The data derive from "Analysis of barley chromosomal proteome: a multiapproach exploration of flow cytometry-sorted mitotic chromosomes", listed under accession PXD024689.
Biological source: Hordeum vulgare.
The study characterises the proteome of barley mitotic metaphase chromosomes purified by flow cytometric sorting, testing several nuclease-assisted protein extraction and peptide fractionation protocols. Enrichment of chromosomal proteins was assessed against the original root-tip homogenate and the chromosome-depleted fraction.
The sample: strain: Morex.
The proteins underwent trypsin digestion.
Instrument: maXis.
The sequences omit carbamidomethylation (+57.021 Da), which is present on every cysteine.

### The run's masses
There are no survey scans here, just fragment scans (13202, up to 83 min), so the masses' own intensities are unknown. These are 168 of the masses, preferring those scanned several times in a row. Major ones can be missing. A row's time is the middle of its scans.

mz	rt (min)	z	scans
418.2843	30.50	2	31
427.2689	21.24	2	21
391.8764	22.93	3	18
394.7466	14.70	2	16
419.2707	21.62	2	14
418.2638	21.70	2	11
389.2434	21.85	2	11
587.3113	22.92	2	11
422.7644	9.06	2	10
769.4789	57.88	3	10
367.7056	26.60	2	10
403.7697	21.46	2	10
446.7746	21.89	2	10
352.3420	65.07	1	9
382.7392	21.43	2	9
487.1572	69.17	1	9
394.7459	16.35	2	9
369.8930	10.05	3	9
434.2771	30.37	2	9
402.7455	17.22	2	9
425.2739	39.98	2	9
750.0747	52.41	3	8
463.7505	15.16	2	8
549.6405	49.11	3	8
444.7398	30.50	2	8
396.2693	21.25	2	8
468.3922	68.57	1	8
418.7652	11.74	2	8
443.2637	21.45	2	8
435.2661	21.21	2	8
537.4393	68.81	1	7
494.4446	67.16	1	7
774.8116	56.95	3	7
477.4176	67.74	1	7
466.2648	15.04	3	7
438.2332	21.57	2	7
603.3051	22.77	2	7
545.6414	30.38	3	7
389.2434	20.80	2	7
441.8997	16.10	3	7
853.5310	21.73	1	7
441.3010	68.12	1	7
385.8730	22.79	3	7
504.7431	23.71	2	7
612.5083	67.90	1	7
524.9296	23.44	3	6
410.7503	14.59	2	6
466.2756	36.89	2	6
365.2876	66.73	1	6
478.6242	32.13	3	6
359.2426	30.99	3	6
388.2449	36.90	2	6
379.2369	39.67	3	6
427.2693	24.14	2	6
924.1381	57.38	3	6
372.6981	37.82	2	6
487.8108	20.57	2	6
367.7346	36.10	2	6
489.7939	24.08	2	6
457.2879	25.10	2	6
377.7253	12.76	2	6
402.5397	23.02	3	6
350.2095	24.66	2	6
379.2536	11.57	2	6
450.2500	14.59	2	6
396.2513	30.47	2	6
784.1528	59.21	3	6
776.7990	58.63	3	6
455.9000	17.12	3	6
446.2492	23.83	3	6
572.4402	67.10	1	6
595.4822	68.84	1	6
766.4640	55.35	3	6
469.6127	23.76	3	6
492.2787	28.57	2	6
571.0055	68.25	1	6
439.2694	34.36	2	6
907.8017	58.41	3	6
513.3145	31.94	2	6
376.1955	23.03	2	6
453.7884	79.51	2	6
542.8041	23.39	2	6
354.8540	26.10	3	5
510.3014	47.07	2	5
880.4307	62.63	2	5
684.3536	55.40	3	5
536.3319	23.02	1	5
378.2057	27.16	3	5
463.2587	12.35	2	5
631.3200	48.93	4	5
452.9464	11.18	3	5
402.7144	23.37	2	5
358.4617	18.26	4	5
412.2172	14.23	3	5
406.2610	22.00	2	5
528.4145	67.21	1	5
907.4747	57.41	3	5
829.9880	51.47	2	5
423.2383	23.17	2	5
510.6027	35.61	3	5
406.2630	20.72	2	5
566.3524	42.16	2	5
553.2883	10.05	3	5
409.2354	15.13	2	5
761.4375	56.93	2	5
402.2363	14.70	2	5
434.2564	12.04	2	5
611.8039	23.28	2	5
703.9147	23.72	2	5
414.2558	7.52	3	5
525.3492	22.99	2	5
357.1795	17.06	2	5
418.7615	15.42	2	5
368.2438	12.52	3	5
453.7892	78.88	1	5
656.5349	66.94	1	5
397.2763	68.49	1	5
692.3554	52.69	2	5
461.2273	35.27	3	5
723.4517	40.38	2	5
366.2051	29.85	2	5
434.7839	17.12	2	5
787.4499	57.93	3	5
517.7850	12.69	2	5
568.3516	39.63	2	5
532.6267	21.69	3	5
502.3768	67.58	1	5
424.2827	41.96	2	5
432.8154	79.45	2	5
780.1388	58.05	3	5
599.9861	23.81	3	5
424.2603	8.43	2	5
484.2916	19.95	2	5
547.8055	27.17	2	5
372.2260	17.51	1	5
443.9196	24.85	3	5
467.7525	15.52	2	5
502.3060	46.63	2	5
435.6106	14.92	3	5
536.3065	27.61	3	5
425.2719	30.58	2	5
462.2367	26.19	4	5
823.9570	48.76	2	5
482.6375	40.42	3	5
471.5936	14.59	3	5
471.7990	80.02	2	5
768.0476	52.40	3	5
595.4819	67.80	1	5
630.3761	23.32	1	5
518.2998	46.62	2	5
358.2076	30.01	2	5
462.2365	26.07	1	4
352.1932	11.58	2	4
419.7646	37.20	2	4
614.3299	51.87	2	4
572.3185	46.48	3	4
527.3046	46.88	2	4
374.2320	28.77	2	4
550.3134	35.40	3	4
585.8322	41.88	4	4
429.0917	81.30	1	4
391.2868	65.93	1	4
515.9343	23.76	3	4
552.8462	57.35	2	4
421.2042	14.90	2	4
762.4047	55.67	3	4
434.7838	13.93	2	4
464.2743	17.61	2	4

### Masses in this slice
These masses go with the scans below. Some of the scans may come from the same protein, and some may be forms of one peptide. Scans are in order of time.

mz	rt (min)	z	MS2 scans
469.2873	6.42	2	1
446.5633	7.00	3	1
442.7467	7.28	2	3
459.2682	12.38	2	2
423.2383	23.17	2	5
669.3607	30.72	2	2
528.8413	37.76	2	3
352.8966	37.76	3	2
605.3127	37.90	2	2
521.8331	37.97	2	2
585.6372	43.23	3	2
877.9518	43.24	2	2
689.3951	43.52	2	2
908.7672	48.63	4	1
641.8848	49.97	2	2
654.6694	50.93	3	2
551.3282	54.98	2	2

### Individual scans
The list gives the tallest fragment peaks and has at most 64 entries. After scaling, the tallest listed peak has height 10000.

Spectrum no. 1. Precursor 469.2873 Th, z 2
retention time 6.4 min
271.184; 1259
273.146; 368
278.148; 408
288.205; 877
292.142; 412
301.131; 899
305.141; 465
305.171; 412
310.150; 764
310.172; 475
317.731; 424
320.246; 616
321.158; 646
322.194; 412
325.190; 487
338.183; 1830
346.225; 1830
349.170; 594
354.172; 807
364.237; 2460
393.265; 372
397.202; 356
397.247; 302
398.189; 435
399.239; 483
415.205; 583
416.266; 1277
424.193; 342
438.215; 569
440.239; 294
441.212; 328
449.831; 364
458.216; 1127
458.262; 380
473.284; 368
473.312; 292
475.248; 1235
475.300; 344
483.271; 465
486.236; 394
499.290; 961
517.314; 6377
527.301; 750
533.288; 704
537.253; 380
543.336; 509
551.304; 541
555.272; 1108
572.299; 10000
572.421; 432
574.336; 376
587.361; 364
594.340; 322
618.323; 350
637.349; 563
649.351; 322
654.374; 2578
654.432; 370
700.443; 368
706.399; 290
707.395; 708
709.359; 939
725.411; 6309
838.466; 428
Assignment: VIAHTQIR (0.98)
Marked peaks: y2 (288.205) | y3 (416.266) | y4 (517.314) | y5 (654.374) | y6 (725.411) | y3-NH3 (399.239) | y5-NH3 (637.349) | y6-H2O (707.395) | int. AHTQ (438.215)
Probable co-eluting peptide: LLHPHYR (2+, m/z 468.27): y2 (338.183) | b3 (364.237) | y3 (475.248) | y4 (572.299) | y5 (709.359)

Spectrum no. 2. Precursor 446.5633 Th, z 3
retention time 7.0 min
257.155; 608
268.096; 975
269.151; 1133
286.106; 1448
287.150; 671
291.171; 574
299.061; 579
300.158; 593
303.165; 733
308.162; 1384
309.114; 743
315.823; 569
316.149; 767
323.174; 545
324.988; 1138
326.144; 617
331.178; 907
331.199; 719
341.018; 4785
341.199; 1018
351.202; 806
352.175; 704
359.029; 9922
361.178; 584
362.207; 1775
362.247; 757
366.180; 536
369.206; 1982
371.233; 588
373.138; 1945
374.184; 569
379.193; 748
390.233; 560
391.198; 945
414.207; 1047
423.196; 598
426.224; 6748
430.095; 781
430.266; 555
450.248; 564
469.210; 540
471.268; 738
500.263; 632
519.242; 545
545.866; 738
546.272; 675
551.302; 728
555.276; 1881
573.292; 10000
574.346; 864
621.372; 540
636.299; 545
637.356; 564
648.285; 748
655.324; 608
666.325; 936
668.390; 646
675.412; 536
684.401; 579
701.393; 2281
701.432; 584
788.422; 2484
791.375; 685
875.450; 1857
Assignment: FVDTSSKFGHGR (0.99)
Marked peaks: y3 (369.206) | y4 (426.224) | y5 (573.292) | y5^2 (287.150) | y6 (701.393) | y6^2 (351.202) | y7 (788.422) | y8 (875.450) | y10^2 (546.272) | y3-NH3 (352.175) | b7-H2O^2 (374.184)

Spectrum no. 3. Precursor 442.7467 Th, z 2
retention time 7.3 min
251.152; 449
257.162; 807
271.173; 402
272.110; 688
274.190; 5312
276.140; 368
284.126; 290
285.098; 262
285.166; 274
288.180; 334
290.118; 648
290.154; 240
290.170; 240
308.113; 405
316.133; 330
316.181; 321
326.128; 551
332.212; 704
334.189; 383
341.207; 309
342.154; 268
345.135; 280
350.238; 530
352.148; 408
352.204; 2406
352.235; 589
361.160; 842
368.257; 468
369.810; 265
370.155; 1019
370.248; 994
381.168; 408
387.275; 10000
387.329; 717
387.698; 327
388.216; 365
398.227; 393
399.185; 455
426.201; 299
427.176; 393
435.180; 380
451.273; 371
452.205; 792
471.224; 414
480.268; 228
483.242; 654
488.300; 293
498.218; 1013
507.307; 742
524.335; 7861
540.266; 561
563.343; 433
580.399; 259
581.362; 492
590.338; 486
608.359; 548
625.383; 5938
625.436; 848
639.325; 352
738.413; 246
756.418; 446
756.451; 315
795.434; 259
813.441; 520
Assignment: AGMTHIVR (0.99)
Marked peaks: y2 (274.190) | y3 (387.275) | y4 (524.335) | y5 (625.383) | y6 (756.418) | y7 (813.441) | b4 (361.160) | b5 (498.218) | y2-NH3 (257.162) | y3-NH3 (370.248) | y4-NH3 (507.307) | y5-NH3 (608.359) | y6-H2O (738.413) | y7-H2O (795.434) | y7-H2O^2 (398.227) | int. HI (251.152) | int. GMT-H2O (272.110) | int. GMT (290.118) | int. MTH-H2O (352.148) | int. MTH (370.155) | int. THIV (451.273) | int. MTHI (483.242)

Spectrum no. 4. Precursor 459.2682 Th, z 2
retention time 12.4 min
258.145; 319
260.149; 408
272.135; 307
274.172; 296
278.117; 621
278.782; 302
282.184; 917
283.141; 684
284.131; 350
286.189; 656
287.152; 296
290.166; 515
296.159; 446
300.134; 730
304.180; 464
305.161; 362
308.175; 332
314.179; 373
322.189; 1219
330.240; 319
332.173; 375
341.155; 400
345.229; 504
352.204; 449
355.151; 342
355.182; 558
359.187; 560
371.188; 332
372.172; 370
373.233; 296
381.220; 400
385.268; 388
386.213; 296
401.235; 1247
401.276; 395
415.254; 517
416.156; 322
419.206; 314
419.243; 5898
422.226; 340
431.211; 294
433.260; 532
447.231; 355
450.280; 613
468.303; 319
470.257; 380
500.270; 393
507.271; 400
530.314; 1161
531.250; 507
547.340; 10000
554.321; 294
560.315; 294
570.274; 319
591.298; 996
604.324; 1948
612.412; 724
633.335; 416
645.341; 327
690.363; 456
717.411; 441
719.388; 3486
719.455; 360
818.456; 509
Assignment: VVGDPFRK (0.95)
Marked peaks: y3 (450.280) | y4 (547.340) | y4^2 (274.172) | y6 (719.388) | y7 (818.456) | b7^2 (386.213) | y2-NH3 (286.189) | y3-NH3 (433.260) | y4-NH3 (530.314) | y5-NH3 (645.341) | int. PFR (401.235)

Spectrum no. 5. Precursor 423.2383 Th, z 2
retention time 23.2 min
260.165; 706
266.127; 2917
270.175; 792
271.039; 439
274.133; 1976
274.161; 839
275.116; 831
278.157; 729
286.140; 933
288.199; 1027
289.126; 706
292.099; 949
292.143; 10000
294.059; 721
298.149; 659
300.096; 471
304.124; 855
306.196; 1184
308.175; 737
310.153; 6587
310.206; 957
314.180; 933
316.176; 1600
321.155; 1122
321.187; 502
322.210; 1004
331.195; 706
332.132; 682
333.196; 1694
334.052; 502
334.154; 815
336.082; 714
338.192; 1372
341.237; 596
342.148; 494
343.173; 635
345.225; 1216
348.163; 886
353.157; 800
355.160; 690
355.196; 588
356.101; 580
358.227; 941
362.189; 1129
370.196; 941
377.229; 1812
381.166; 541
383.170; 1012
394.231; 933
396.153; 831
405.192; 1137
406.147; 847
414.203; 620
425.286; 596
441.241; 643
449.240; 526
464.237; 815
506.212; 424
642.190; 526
Assignment: no reliable match

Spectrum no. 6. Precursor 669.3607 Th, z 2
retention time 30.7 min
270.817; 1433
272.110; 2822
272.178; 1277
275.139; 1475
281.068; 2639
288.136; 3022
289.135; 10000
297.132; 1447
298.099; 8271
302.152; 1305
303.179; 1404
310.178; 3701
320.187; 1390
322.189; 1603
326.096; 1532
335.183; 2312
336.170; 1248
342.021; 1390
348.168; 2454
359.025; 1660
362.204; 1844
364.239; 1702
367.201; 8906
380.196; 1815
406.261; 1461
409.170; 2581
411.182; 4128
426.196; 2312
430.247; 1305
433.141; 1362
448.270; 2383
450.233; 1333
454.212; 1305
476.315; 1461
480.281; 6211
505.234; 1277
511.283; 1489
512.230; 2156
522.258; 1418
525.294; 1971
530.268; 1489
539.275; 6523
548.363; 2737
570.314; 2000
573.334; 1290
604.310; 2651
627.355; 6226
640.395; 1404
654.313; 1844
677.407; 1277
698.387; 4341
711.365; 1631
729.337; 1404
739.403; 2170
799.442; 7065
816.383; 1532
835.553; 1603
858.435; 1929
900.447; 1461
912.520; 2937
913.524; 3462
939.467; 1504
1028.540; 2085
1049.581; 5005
Assignment: KCHLTAFLGYK (0.99)
Marked peaks: y2 (310.178) | y3 (367.201) | y4 (480.281) | y5 (627.355) | y6 (698.387) | y7 (799.442) | y8 (912.520) | y9 (1049.581) | y9^2 (525.294) | b2 (289.135) | b3 (426.196) | b4 (539.275) | b6 (711.365) | b7 (858.435) | b9 (1028.540) | b2-NH3 (272.110) | b3-NH3 (409.170) | b4-NH3 (522.258) | a4 (511.283) | int. CH (298.099) | int. CHL (411.182) | int. CHLT (512.230)

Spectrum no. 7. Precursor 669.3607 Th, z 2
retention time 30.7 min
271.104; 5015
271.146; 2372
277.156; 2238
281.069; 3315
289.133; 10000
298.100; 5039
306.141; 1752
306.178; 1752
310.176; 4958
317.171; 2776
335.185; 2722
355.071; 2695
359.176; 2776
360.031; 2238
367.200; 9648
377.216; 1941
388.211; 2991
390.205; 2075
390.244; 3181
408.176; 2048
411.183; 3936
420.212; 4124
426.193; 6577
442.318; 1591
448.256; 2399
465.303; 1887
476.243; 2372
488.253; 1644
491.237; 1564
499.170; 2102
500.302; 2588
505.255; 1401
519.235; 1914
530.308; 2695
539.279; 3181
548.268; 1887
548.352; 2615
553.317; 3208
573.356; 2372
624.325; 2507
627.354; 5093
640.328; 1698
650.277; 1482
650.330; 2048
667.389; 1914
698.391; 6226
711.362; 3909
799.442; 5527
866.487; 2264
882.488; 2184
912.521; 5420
The same precursor as scan 6 and at about the same time. Recurring here: scan 6's b4, b6, y2, y3, y5, y6, y7 and y8.
Assignment: KCHLTAFLGYK (0.98)
Marked peaks: y2 (310.176) | y3 (367.200) | y5 (627.354) | y6 (698.391) | y7 (799.442) | y8 (912.521) | b2 (289.133) | b3 (426.193) | b4 (539.279) | b5 (640.328) | b6 (711.362) | y8-NH3^2 (448.256) | b3-H2O (408.176) | int. CH (298.100) | int. CHL (411.183)

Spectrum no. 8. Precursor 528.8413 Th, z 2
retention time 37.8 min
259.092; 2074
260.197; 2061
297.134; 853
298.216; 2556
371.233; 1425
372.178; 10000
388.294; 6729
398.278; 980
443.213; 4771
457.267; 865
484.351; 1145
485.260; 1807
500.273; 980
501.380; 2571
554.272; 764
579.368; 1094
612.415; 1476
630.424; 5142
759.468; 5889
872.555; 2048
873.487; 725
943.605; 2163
Assignment: LALEEIKLK (0.99)
Marked peaks: y2 (260.197) | y3 (388.294) | y4 (501.380) | y5 (630.424) | y6 (759.468) | y7 (872.555) | b3 (298.216) | y4-NH3 (484.351) | y5-H2O (612.415) | y6-H2O^2 (371.233) | int. LEE (372.178) | int. EEIK (500.273)

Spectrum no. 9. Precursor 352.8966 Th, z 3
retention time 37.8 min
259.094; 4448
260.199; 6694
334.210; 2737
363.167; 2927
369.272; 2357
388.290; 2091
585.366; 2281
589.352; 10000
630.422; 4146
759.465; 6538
The same neutral mass as scan 8, at another charge and at about the same time. Shared peaks include that scan's y2, y3, y5 and y6.
Assignment: LALEEIKLK (0.99)
Marked peaks: y2 (260.199) | y3 (388.290) | y5 (630.422) | y6 (759.465) | int. EE (259.094)

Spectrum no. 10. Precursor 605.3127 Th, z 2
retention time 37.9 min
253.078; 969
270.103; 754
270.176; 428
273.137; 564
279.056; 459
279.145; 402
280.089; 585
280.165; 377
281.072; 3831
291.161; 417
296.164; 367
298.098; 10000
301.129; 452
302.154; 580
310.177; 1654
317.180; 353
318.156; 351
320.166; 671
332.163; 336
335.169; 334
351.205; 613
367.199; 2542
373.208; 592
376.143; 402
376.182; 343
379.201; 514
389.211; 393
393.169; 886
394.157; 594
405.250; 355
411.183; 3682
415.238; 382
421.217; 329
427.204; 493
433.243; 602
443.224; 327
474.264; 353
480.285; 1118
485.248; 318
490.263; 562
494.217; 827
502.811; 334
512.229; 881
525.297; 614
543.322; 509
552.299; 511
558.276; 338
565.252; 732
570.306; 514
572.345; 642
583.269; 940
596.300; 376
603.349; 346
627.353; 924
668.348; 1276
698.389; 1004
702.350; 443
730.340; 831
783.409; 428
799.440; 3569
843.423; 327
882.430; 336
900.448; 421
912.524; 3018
Relative to scan 6, this peptide measures about 128.10 Da lighter. The peaks in common include that scan's y2, y3, y4, y5, y6, y7, y8 and y9^2. Moved by the same mass: scan 6's b3 to 298.098 (b2 here), b4 to 411.183 (b3 here), b6 to 583.269 (b5 here), b7 to 730.340 (b6 here), b9 to 900.448 (b8 here).
Assignment: CHLTAFLGYK (0.99)
Marked peaks: y2 (310.177) | y3 (367.199) | y4 (480.285) | y5 (627.353) | y6 (698.389) | y7 (799.440) | y8 (912.524) | y9^2 (525.297) | b2 (298.098) | b3 (411.183) | b4 (512.229) | b5 (583.269) | b6 (730.340) | b7 (843.423) | b8 (900.448) | b2-H2O (280.089) | b3-H2O (393.169) | b4-H2O (494.217) | b5-H2O (565.252) | b8-H2O (882.430) | a2 (270.103) | precursor-H2O^2 (596.300) | int. LTAF (433.243)

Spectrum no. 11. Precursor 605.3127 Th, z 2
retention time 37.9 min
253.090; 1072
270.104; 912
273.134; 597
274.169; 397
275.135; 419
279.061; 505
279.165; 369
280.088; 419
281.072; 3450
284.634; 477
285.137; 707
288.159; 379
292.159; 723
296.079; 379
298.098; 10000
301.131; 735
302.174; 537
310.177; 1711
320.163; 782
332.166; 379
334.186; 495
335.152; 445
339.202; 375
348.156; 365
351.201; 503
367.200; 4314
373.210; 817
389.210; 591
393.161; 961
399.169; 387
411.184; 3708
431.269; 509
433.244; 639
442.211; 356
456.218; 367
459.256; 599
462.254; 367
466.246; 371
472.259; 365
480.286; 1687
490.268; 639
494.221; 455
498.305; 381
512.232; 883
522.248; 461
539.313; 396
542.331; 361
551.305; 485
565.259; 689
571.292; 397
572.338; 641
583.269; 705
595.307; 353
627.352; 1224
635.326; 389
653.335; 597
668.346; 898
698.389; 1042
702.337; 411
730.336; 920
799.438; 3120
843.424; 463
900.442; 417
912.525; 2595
The same precursor as scan 10 and at about the same time. Shared peaks include that scan's b8, y2, y3, y4, y5, y6, y7 and y8.
Assignment: CHLTAFLGYK (0.99)
Marked peaks: y2 (310.177) | y3 (367.200) | y4 (480.286) | y5 (627.352) | y6 (698.389) | y7 (799.438) | y8 (912.525) | b2 (298.098) | b3 (411.184) | b4 (512.232) | b5 (583.269) | b6 (730.336) | b7 (843.424) | b8 (900.442) | b2-H2O (280.088) | b4-H2O (494.221) | b5-H2O (565.259) | a2 (270.104) | int. TAF (320.163) | int. LTAF (433.244)

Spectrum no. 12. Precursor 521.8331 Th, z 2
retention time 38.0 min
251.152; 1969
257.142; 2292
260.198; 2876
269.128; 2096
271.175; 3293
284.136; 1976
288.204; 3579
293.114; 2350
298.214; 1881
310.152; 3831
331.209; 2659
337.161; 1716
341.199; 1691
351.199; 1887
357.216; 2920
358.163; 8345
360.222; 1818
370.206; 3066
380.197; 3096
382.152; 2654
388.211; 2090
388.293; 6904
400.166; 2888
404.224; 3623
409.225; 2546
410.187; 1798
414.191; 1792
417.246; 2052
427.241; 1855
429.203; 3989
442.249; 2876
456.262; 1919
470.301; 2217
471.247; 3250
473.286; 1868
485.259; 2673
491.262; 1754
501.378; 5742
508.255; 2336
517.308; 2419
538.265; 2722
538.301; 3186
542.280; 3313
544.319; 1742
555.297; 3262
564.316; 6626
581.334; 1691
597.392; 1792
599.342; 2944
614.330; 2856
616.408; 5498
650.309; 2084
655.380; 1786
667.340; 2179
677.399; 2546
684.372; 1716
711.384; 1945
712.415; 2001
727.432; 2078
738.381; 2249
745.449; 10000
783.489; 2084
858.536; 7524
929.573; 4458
Assignment: LALEDIKLK (0.99)
Marked peaks: y2 (260.198) | y3 (388.293) | y4 (501.378) | y5 (616.408) | y6 (745.449) | y7 (858.536) | y8 (929.573) | b3 (298.214) | b5 (542.280) | y6-H2O (727.432) | int. DIK (357.216) | int. LED (358.163) | int. ALED (429.203) | int. DIKL (470.301) | int. LEDI (471.247)

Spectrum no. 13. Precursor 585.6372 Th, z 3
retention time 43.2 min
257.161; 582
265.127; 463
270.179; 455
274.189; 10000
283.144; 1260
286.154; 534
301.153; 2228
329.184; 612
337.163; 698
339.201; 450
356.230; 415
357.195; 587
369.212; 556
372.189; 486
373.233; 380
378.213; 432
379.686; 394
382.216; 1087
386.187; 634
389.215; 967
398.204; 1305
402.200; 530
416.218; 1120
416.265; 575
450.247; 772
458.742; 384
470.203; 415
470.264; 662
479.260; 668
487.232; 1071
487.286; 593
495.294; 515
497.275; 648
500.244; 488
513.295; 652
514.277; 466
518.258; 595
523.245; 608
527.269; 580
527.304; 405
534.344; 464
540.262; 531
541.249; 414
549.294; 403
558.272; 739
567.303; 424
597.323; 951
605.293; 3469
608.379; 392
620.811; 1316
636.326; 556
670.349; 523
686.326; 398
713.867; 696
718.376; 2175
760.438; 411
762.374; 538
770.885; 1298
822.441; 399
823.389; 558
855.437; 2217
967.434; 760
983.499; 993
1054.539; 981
Assignment: TLNSVWAQHLSEDVR (0.99)
Marked peaks: y2 (274.189) | y3 (389.215) | y4 (518.258) | y5 (605.293) | y6 (718.376) | y7 (855.437) | y8 (983.499) | y9 (1054.539) | y10^2 (620.811) | y11^2 (670.349) | y12^2 (713.867) | y13^2 (770.885) | b3 (329.184) | b4 (416.218) | y2-NH3 (257.161) | y3-NH3 (372.189) | y4-H2O (500.244) | y13-NH3^2 (762.374) | b4-H2O (398.204) | b5-H2O (497.275) | int. NSV-H2O (283.144) | int. NSV (301.153) | int. AQH (337.163) | int. VWA (357.195) | int. WAQ (386.187) | int. AQHL (450.247) | int. NSVW (487.232) | int. WAQH (523.245)

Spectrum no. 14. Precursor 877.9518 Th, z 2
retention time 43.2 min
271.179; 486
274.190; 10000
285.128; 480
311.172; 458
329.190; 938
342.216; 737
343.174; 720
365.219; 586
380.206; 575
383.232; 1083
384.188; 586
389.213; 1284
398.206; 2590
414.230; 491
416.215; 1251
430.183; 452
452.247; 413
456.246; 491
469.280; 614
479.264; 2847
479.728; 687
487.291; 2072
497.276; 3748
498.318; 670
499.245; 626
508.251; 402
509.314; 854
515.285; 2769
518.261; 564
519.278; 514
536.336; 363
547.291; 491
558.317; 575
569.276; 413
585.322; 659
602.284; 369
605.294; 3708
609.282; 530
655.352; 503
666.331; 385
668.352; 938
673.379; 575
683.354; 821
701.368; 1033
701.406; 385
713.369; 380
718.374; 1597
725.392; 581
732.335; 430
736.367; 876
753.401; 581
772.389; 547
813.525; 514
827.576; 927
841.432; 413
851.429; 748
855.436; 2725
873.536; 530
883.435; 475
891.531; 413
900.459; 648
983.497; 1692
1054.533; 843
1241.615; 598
Same neutral mass as scan 13, in a different charge state and at about the same time. Recurring here: that scan's y2, y3, y4, y5, y6, y7, y8 and y9.
Assignment: TLNSVWAQHLSEDVR (0.99)
Marked peaks: y2 (274.190) | y3 (389.213) | y4 (518.261) | y5 (605.294) | y6 (718.374) | y7 (855.436) | y8 (983.497) | y9 (1054.533) | b4 (416.215) | b5 (515.285) | b6 (701.368) | b7 (772.389) | b8 (900.459) | b3-H2O (311.172) | b4-H2O (398.206) | b5-H2O (497.276) | b6-H2O (683.354) | b8-NH3 (883.435) | a5 (487.291)

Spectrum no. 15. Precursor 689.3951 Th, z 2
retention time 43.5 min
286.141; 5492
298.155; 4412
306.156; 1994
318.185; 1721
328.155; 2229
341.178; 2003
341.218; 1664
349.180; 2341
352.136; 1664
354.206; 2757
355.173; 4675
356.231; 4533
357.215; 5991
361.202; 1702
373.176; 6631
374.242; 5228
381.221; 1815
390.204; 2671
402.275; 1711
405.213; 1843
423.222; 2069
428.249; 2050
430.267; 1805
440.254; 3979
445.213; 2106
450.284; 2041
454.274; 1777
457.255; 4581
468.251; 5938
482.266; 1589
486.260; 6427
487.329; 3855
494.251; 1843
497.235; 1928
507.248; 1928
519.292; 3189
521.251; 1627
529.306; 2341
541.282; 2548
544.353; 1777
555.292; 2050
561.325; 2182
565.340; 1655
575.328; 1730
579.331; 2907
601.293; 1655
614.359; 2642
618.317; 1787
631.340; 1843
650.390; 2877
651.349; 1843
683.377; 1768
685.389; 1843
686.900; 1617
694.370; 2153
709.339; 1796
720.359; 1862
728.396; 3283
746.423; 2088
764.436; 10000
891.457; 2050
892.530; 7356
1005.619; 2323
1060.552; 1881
Assignment: GIDSLKNYLQVK (0.99)
Marked peaks: y3 (374.242) | y4 (487.329) | y5 (650.390) | y6 (764.436) | y7 (892.530) | y8 (1005.619) | b3 (286.141) | b4 (373.176) | b5 (486.260) | b6 (614.359) | b7 (728.396) | b8 (891.457) | y3-H2O (356.231) | y3-NH3 (357.215) | b5-H2O (468.251) | int. LQV (341.218) | int. YLQ (405.213) | int. LKNY (519.292)

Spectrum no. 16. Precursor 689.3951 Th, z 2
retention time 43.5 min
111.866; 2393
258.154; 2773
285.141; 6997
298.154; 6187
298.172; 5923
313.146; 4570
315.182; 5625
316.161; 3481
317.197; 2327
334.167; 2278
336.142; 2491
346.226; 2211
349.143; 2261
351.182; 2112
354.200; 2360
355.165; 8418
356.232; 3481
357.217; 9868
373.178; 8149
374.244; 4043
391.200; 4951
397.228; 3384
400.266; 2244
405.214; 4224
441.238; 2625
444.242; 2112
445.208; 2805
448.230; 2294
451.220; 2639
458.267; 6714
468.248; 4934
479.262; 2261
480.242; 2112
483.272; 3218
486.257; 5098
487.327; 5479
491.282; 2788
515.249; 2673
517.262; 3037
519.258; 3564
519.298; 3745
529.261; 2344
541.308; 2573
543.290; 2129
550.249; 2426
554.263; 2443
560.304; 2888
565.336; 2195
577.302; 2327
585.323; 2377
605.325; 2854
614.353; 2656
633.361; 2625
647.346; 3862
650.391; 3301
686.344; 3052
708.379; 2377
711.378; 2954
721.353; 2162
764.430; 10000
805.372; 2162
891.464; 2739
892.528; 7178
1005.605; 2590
Same precursor as scan 15 and at about the same time. Recurring here: scan 15's b6, b8, y3, y4, y5, y6, y7 and y8.
Assignment: GIDSLKNYLQVK (0.99)
Marked peaks: y3 (374.244) | y4 (487.327) | y5 (650.391) | y6 (764.430) | y7 (892.528) | y8 (1005.605) | b4 (373.178) | b5 (486.257) | b6 (614.353) | b8 (891.464) | y3-H2O (356.232) | y3-NH3 (357.217) | y5-NH3 (633.361) | b4-H2O (355.165) | b5-H2O (468.248) | b7-NH3 (711.378) | a5 (458.267) | int. NYL (391.200) | int. YLQ (405.214) | int. NYLQ (519.258) | int. LKNY (519.298)

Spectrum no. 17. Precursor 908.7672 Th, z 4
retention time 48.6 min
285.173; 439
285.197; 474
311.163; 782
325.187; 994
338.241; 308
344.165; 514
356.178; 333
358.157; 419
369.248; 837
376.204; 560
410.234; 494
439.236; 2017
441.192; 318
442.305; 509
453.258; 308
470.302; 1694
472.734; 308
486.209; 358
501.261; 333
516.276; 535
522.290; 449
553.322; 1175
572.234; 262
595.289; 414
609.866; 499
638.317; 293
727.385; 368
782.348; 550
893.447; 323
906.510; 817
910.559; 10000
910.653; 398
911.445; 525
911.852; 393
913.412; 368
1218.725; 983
Assignment: no reliable match

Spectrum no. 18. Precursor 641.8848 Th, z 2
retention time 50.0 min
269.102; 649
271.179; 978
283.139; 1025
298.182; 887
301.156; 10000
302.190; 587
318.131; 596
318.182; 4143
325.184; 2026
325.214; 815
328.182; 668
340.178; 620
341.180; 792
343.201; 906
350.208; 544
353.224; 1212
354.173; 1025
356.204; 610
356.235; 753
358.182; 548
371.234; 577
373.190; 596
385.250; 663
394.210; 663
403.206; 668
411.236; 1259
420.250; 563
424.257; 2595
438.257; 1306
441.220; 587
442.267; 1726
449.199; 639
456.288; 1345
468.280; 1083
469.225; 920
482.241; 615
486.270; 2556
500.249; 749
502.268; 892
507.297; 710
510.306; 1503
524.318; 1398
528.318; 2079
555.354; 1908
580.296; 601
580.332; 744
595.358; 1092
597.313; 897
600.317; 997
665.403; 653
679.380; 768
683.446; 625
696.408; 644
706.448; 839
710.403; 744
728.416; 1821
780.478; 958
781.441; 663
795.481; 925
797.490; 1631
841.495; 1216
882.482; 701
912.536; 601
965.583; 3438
Assignment: AVVTALKNPAWL (0.99)
Marked peaks: y2 (318.182) | y4 (486.270) | y5 (600.317) | y6 (728.416) | y7 (841.495) | y8 (912.536) | y9^2 (507.297) | b4 (371.234) | b5 (442.267) | b6 (555.354) | b7 (683.446) | b8 (797.490) | b10 (965.583) | b4-H2O (353.224) | b5-H2O (424.257) | b8-NH3 (780.478) | int. KNPA (411.236) | int. NPAW (469.225)

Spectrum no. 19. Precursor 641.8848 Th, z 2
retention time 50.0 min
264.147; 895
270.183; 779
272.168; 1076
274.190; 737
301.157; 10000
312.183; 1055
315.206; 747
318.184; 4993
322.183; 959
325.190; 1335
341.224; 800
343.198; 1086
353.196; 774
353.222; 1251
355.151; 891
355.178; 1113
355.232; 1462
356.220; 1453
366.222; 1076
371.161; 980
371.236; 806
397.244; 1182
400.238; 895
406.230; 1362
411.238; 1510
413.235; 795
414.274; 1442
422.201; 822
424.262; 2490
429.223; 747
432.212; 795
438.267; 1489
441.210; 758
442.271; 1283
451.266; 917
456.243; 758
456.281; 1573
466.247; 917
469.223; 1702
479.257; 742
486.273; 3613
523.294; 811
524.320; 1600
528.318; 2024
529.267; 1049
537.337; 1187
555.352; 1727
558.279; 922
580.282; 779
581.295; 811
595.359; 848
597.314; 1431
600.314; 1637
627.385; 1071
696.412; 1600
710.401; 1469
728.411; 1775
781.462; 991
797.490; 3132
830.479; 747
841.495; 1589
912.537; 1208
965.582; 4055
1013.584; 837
Same precursor as scan 18 and at about the same time. Shared peaks include that scan's b8, b10, y2, y4, y5, y6, y7 and y8.
Assignment: AVVTALKNPAWL (0.99)
Marked peaks: y2 (318.184) | y4 (486.273) | y5 (600.314) | y6 (728.411) | y7 (841.495) | y8 (912.537) | y9 (1013.584) | b3 (270.183) | b4 (371.236) | b5 (442.271) | b6 (555.352) | b8 (797.490) | b10 (965.582) | b4-H2O (353.222) | b5-H2O (424.262) | b6-H2O (537.337) | a5 (414.274) | int. PAW (355.178) | int. KNPA (411.238) | int. NPAW (469.223)

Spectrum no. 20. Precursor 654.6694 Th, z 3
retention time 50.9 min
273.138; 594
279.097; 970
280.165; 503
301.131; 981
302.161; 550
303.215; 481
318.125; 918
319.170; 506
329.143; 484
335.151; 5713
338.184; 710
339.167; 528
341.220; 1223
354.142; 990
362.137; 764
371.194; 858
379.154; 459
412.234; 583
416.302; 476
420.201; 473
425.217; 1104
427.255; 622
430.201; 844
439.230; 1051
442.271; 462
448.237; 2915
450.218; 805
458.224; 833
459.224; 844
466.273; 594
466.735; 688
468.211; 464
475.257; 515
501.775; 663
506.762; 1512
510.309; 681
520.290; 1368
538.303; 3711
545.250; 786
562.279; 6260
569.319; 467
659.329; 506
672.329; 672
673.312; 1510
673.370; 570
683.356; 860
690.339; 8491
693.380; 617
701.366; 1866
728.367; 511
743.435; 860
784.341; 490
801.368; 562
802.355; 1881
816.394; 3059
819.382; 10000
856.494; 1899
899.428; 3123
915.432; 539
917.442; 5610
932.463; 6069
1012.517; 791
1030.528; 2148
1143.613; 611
Assignment: HLSSLYDTLLEQNLCR (0.99)
Marked peaks: y2 (335.151) | y3 (448.237) | y4 (562.279) | y5 (690.339) | y6 (819.382) | y7 (932.463) | y7^2 (466.735) | b3 (338.184) | b4 (425.217) | b5 (538.303) | b6 (701.366) | b7 (816.394) | b8 (917.442) | b8^2 (459.224) | b9 (1030.528) | b10 (1143.613) | y2-NH3 (318.125) | y4-NH3 (545.250) | y5-NH3 (673.312) | y6-H2O (801.368) | y6-NH3 (802.355) | y7-NH3 (915.432) | y7-NH3^2 (458.224) | b5-H2O (520.290) | b6-H2O (683.356) | b8-H2O (899.428) | b8-H2O^2 (450.218) | b9-H2O (1012.517) | b9-H2O^2 (506.762) | a5 (510.309) | a6 (673.370) | int. YD (279.097) | int. LEQ (371.194)

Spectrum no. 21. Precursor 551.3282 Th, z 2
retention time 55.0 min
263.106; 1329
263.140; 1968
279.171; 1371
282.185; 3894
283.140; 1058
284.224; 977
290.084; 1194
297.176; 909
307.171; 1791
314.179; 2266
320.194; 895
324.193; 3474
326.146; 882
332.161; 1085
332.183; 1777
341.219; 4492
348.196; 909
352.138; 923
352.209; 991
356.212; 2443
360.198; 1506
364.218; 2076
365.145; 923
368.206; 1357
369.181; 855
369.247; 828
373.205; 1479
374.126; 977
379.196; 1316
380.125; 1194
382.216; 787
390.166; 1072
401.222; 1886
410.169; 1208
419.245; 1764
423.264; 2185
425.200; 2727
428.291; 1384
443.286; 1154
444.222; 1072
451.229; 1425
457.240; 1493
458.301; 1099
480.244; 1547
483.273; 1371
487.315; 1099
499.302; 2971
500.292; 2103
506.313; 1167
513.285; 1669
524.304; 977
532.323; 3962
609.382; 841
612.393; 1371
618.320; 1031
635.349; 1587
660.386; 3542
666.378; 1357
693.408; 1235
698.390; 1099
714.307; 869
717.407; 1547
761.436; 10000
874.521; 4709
Assignment: NLLTQLRPF (0.99)
Marked peaks: y2 (263.140) | y3 (419.245) | y4 (532.323) | y5 (660.386) | y6 (761.436) | y7 (874.521) | b3 (341.219) | b3-NH3 (324.193) | b6-NH3 (666.378) | int. TQLR (499.302)

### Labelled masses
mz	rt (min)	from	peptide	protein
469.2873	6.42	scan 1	VIAHTQIR	60S ribosomal protein L3 (A0A8I6WZJ4)
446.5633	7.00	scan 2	FVDTSSKFGHGR	60S ribosomal protein L3 (A0A8I6WZJ4)
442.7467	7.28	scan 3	AGMTHIVR	60S ribosomal protein L3 (A0A8I6WZJ4)
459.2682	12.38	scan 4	VVGDPFRK	Predicted protein (F2CVN4)
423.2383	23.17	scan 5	no label	-
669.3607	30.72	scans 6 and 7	KCHLTAFLGYK	60S ribosomal protein L3 (A0A8I6WZJ4)
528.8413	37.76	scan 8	LALEEIKLK	60S ribosomal protein L3 (A0A8I6WZJ4)
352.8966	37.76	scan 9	LALEEIKLK	60S ribosomal protein L3 (A0A8I6WZJ4)
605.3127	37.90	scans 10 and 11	CHLTAFLGYK	60S ribosomal protein L3 (A0A8I6WZJ4)
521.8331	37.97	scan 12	LALEDIKLK	a variant or close relative of 60S ribosomal protein L3 (A0A8I6WZJ4)
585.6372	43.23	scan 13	TLNSVWAQHLSEDVR	60S ribosomal protein L3 (A0A8I6WZJ4)
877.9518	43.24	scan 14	TLNSVWAQHLSEDVR	60S ribosomal protein L3 (A0A8I6WZJ4)
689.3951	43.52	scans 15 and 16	GIDSLKNYLQVK	Predicted protein (F2CVN4)
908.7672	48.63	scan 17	no label	-
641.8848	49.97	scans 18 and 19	AVVTALKNPAWL	Predicted protein (F2CVN4)
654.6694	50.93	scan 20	HLSSLYDTLLEQNLCR	PCI domain-containing protein (A0A8I7B6J3)
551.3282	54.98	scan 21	NLLTQLRPF	PCI domain-containing protein (A0A8I7B6J3)

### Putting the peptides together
- Scans 1, 2, 3, 6, 7, 8, 9, 10, 11, 12, 13 and 14: 8 peptides of 60S ribosomal protein L3 (LOC123447985, A0A8I6WZJ4) or of its close relatives.
- Scans 4, 15, 16, 18 and 19: 3 peptides of Predicted protein (LOC123413388, F2CVN4). These scans cover residues 378-385 and 526-549 of its 549 residues.
- Scans 20 and 21: 2 peptides of PCI domain-containing protein (LOC123426812, A0A8I7B6J3). These scans cover residues 74-82 and 327-342 of its 428 residues.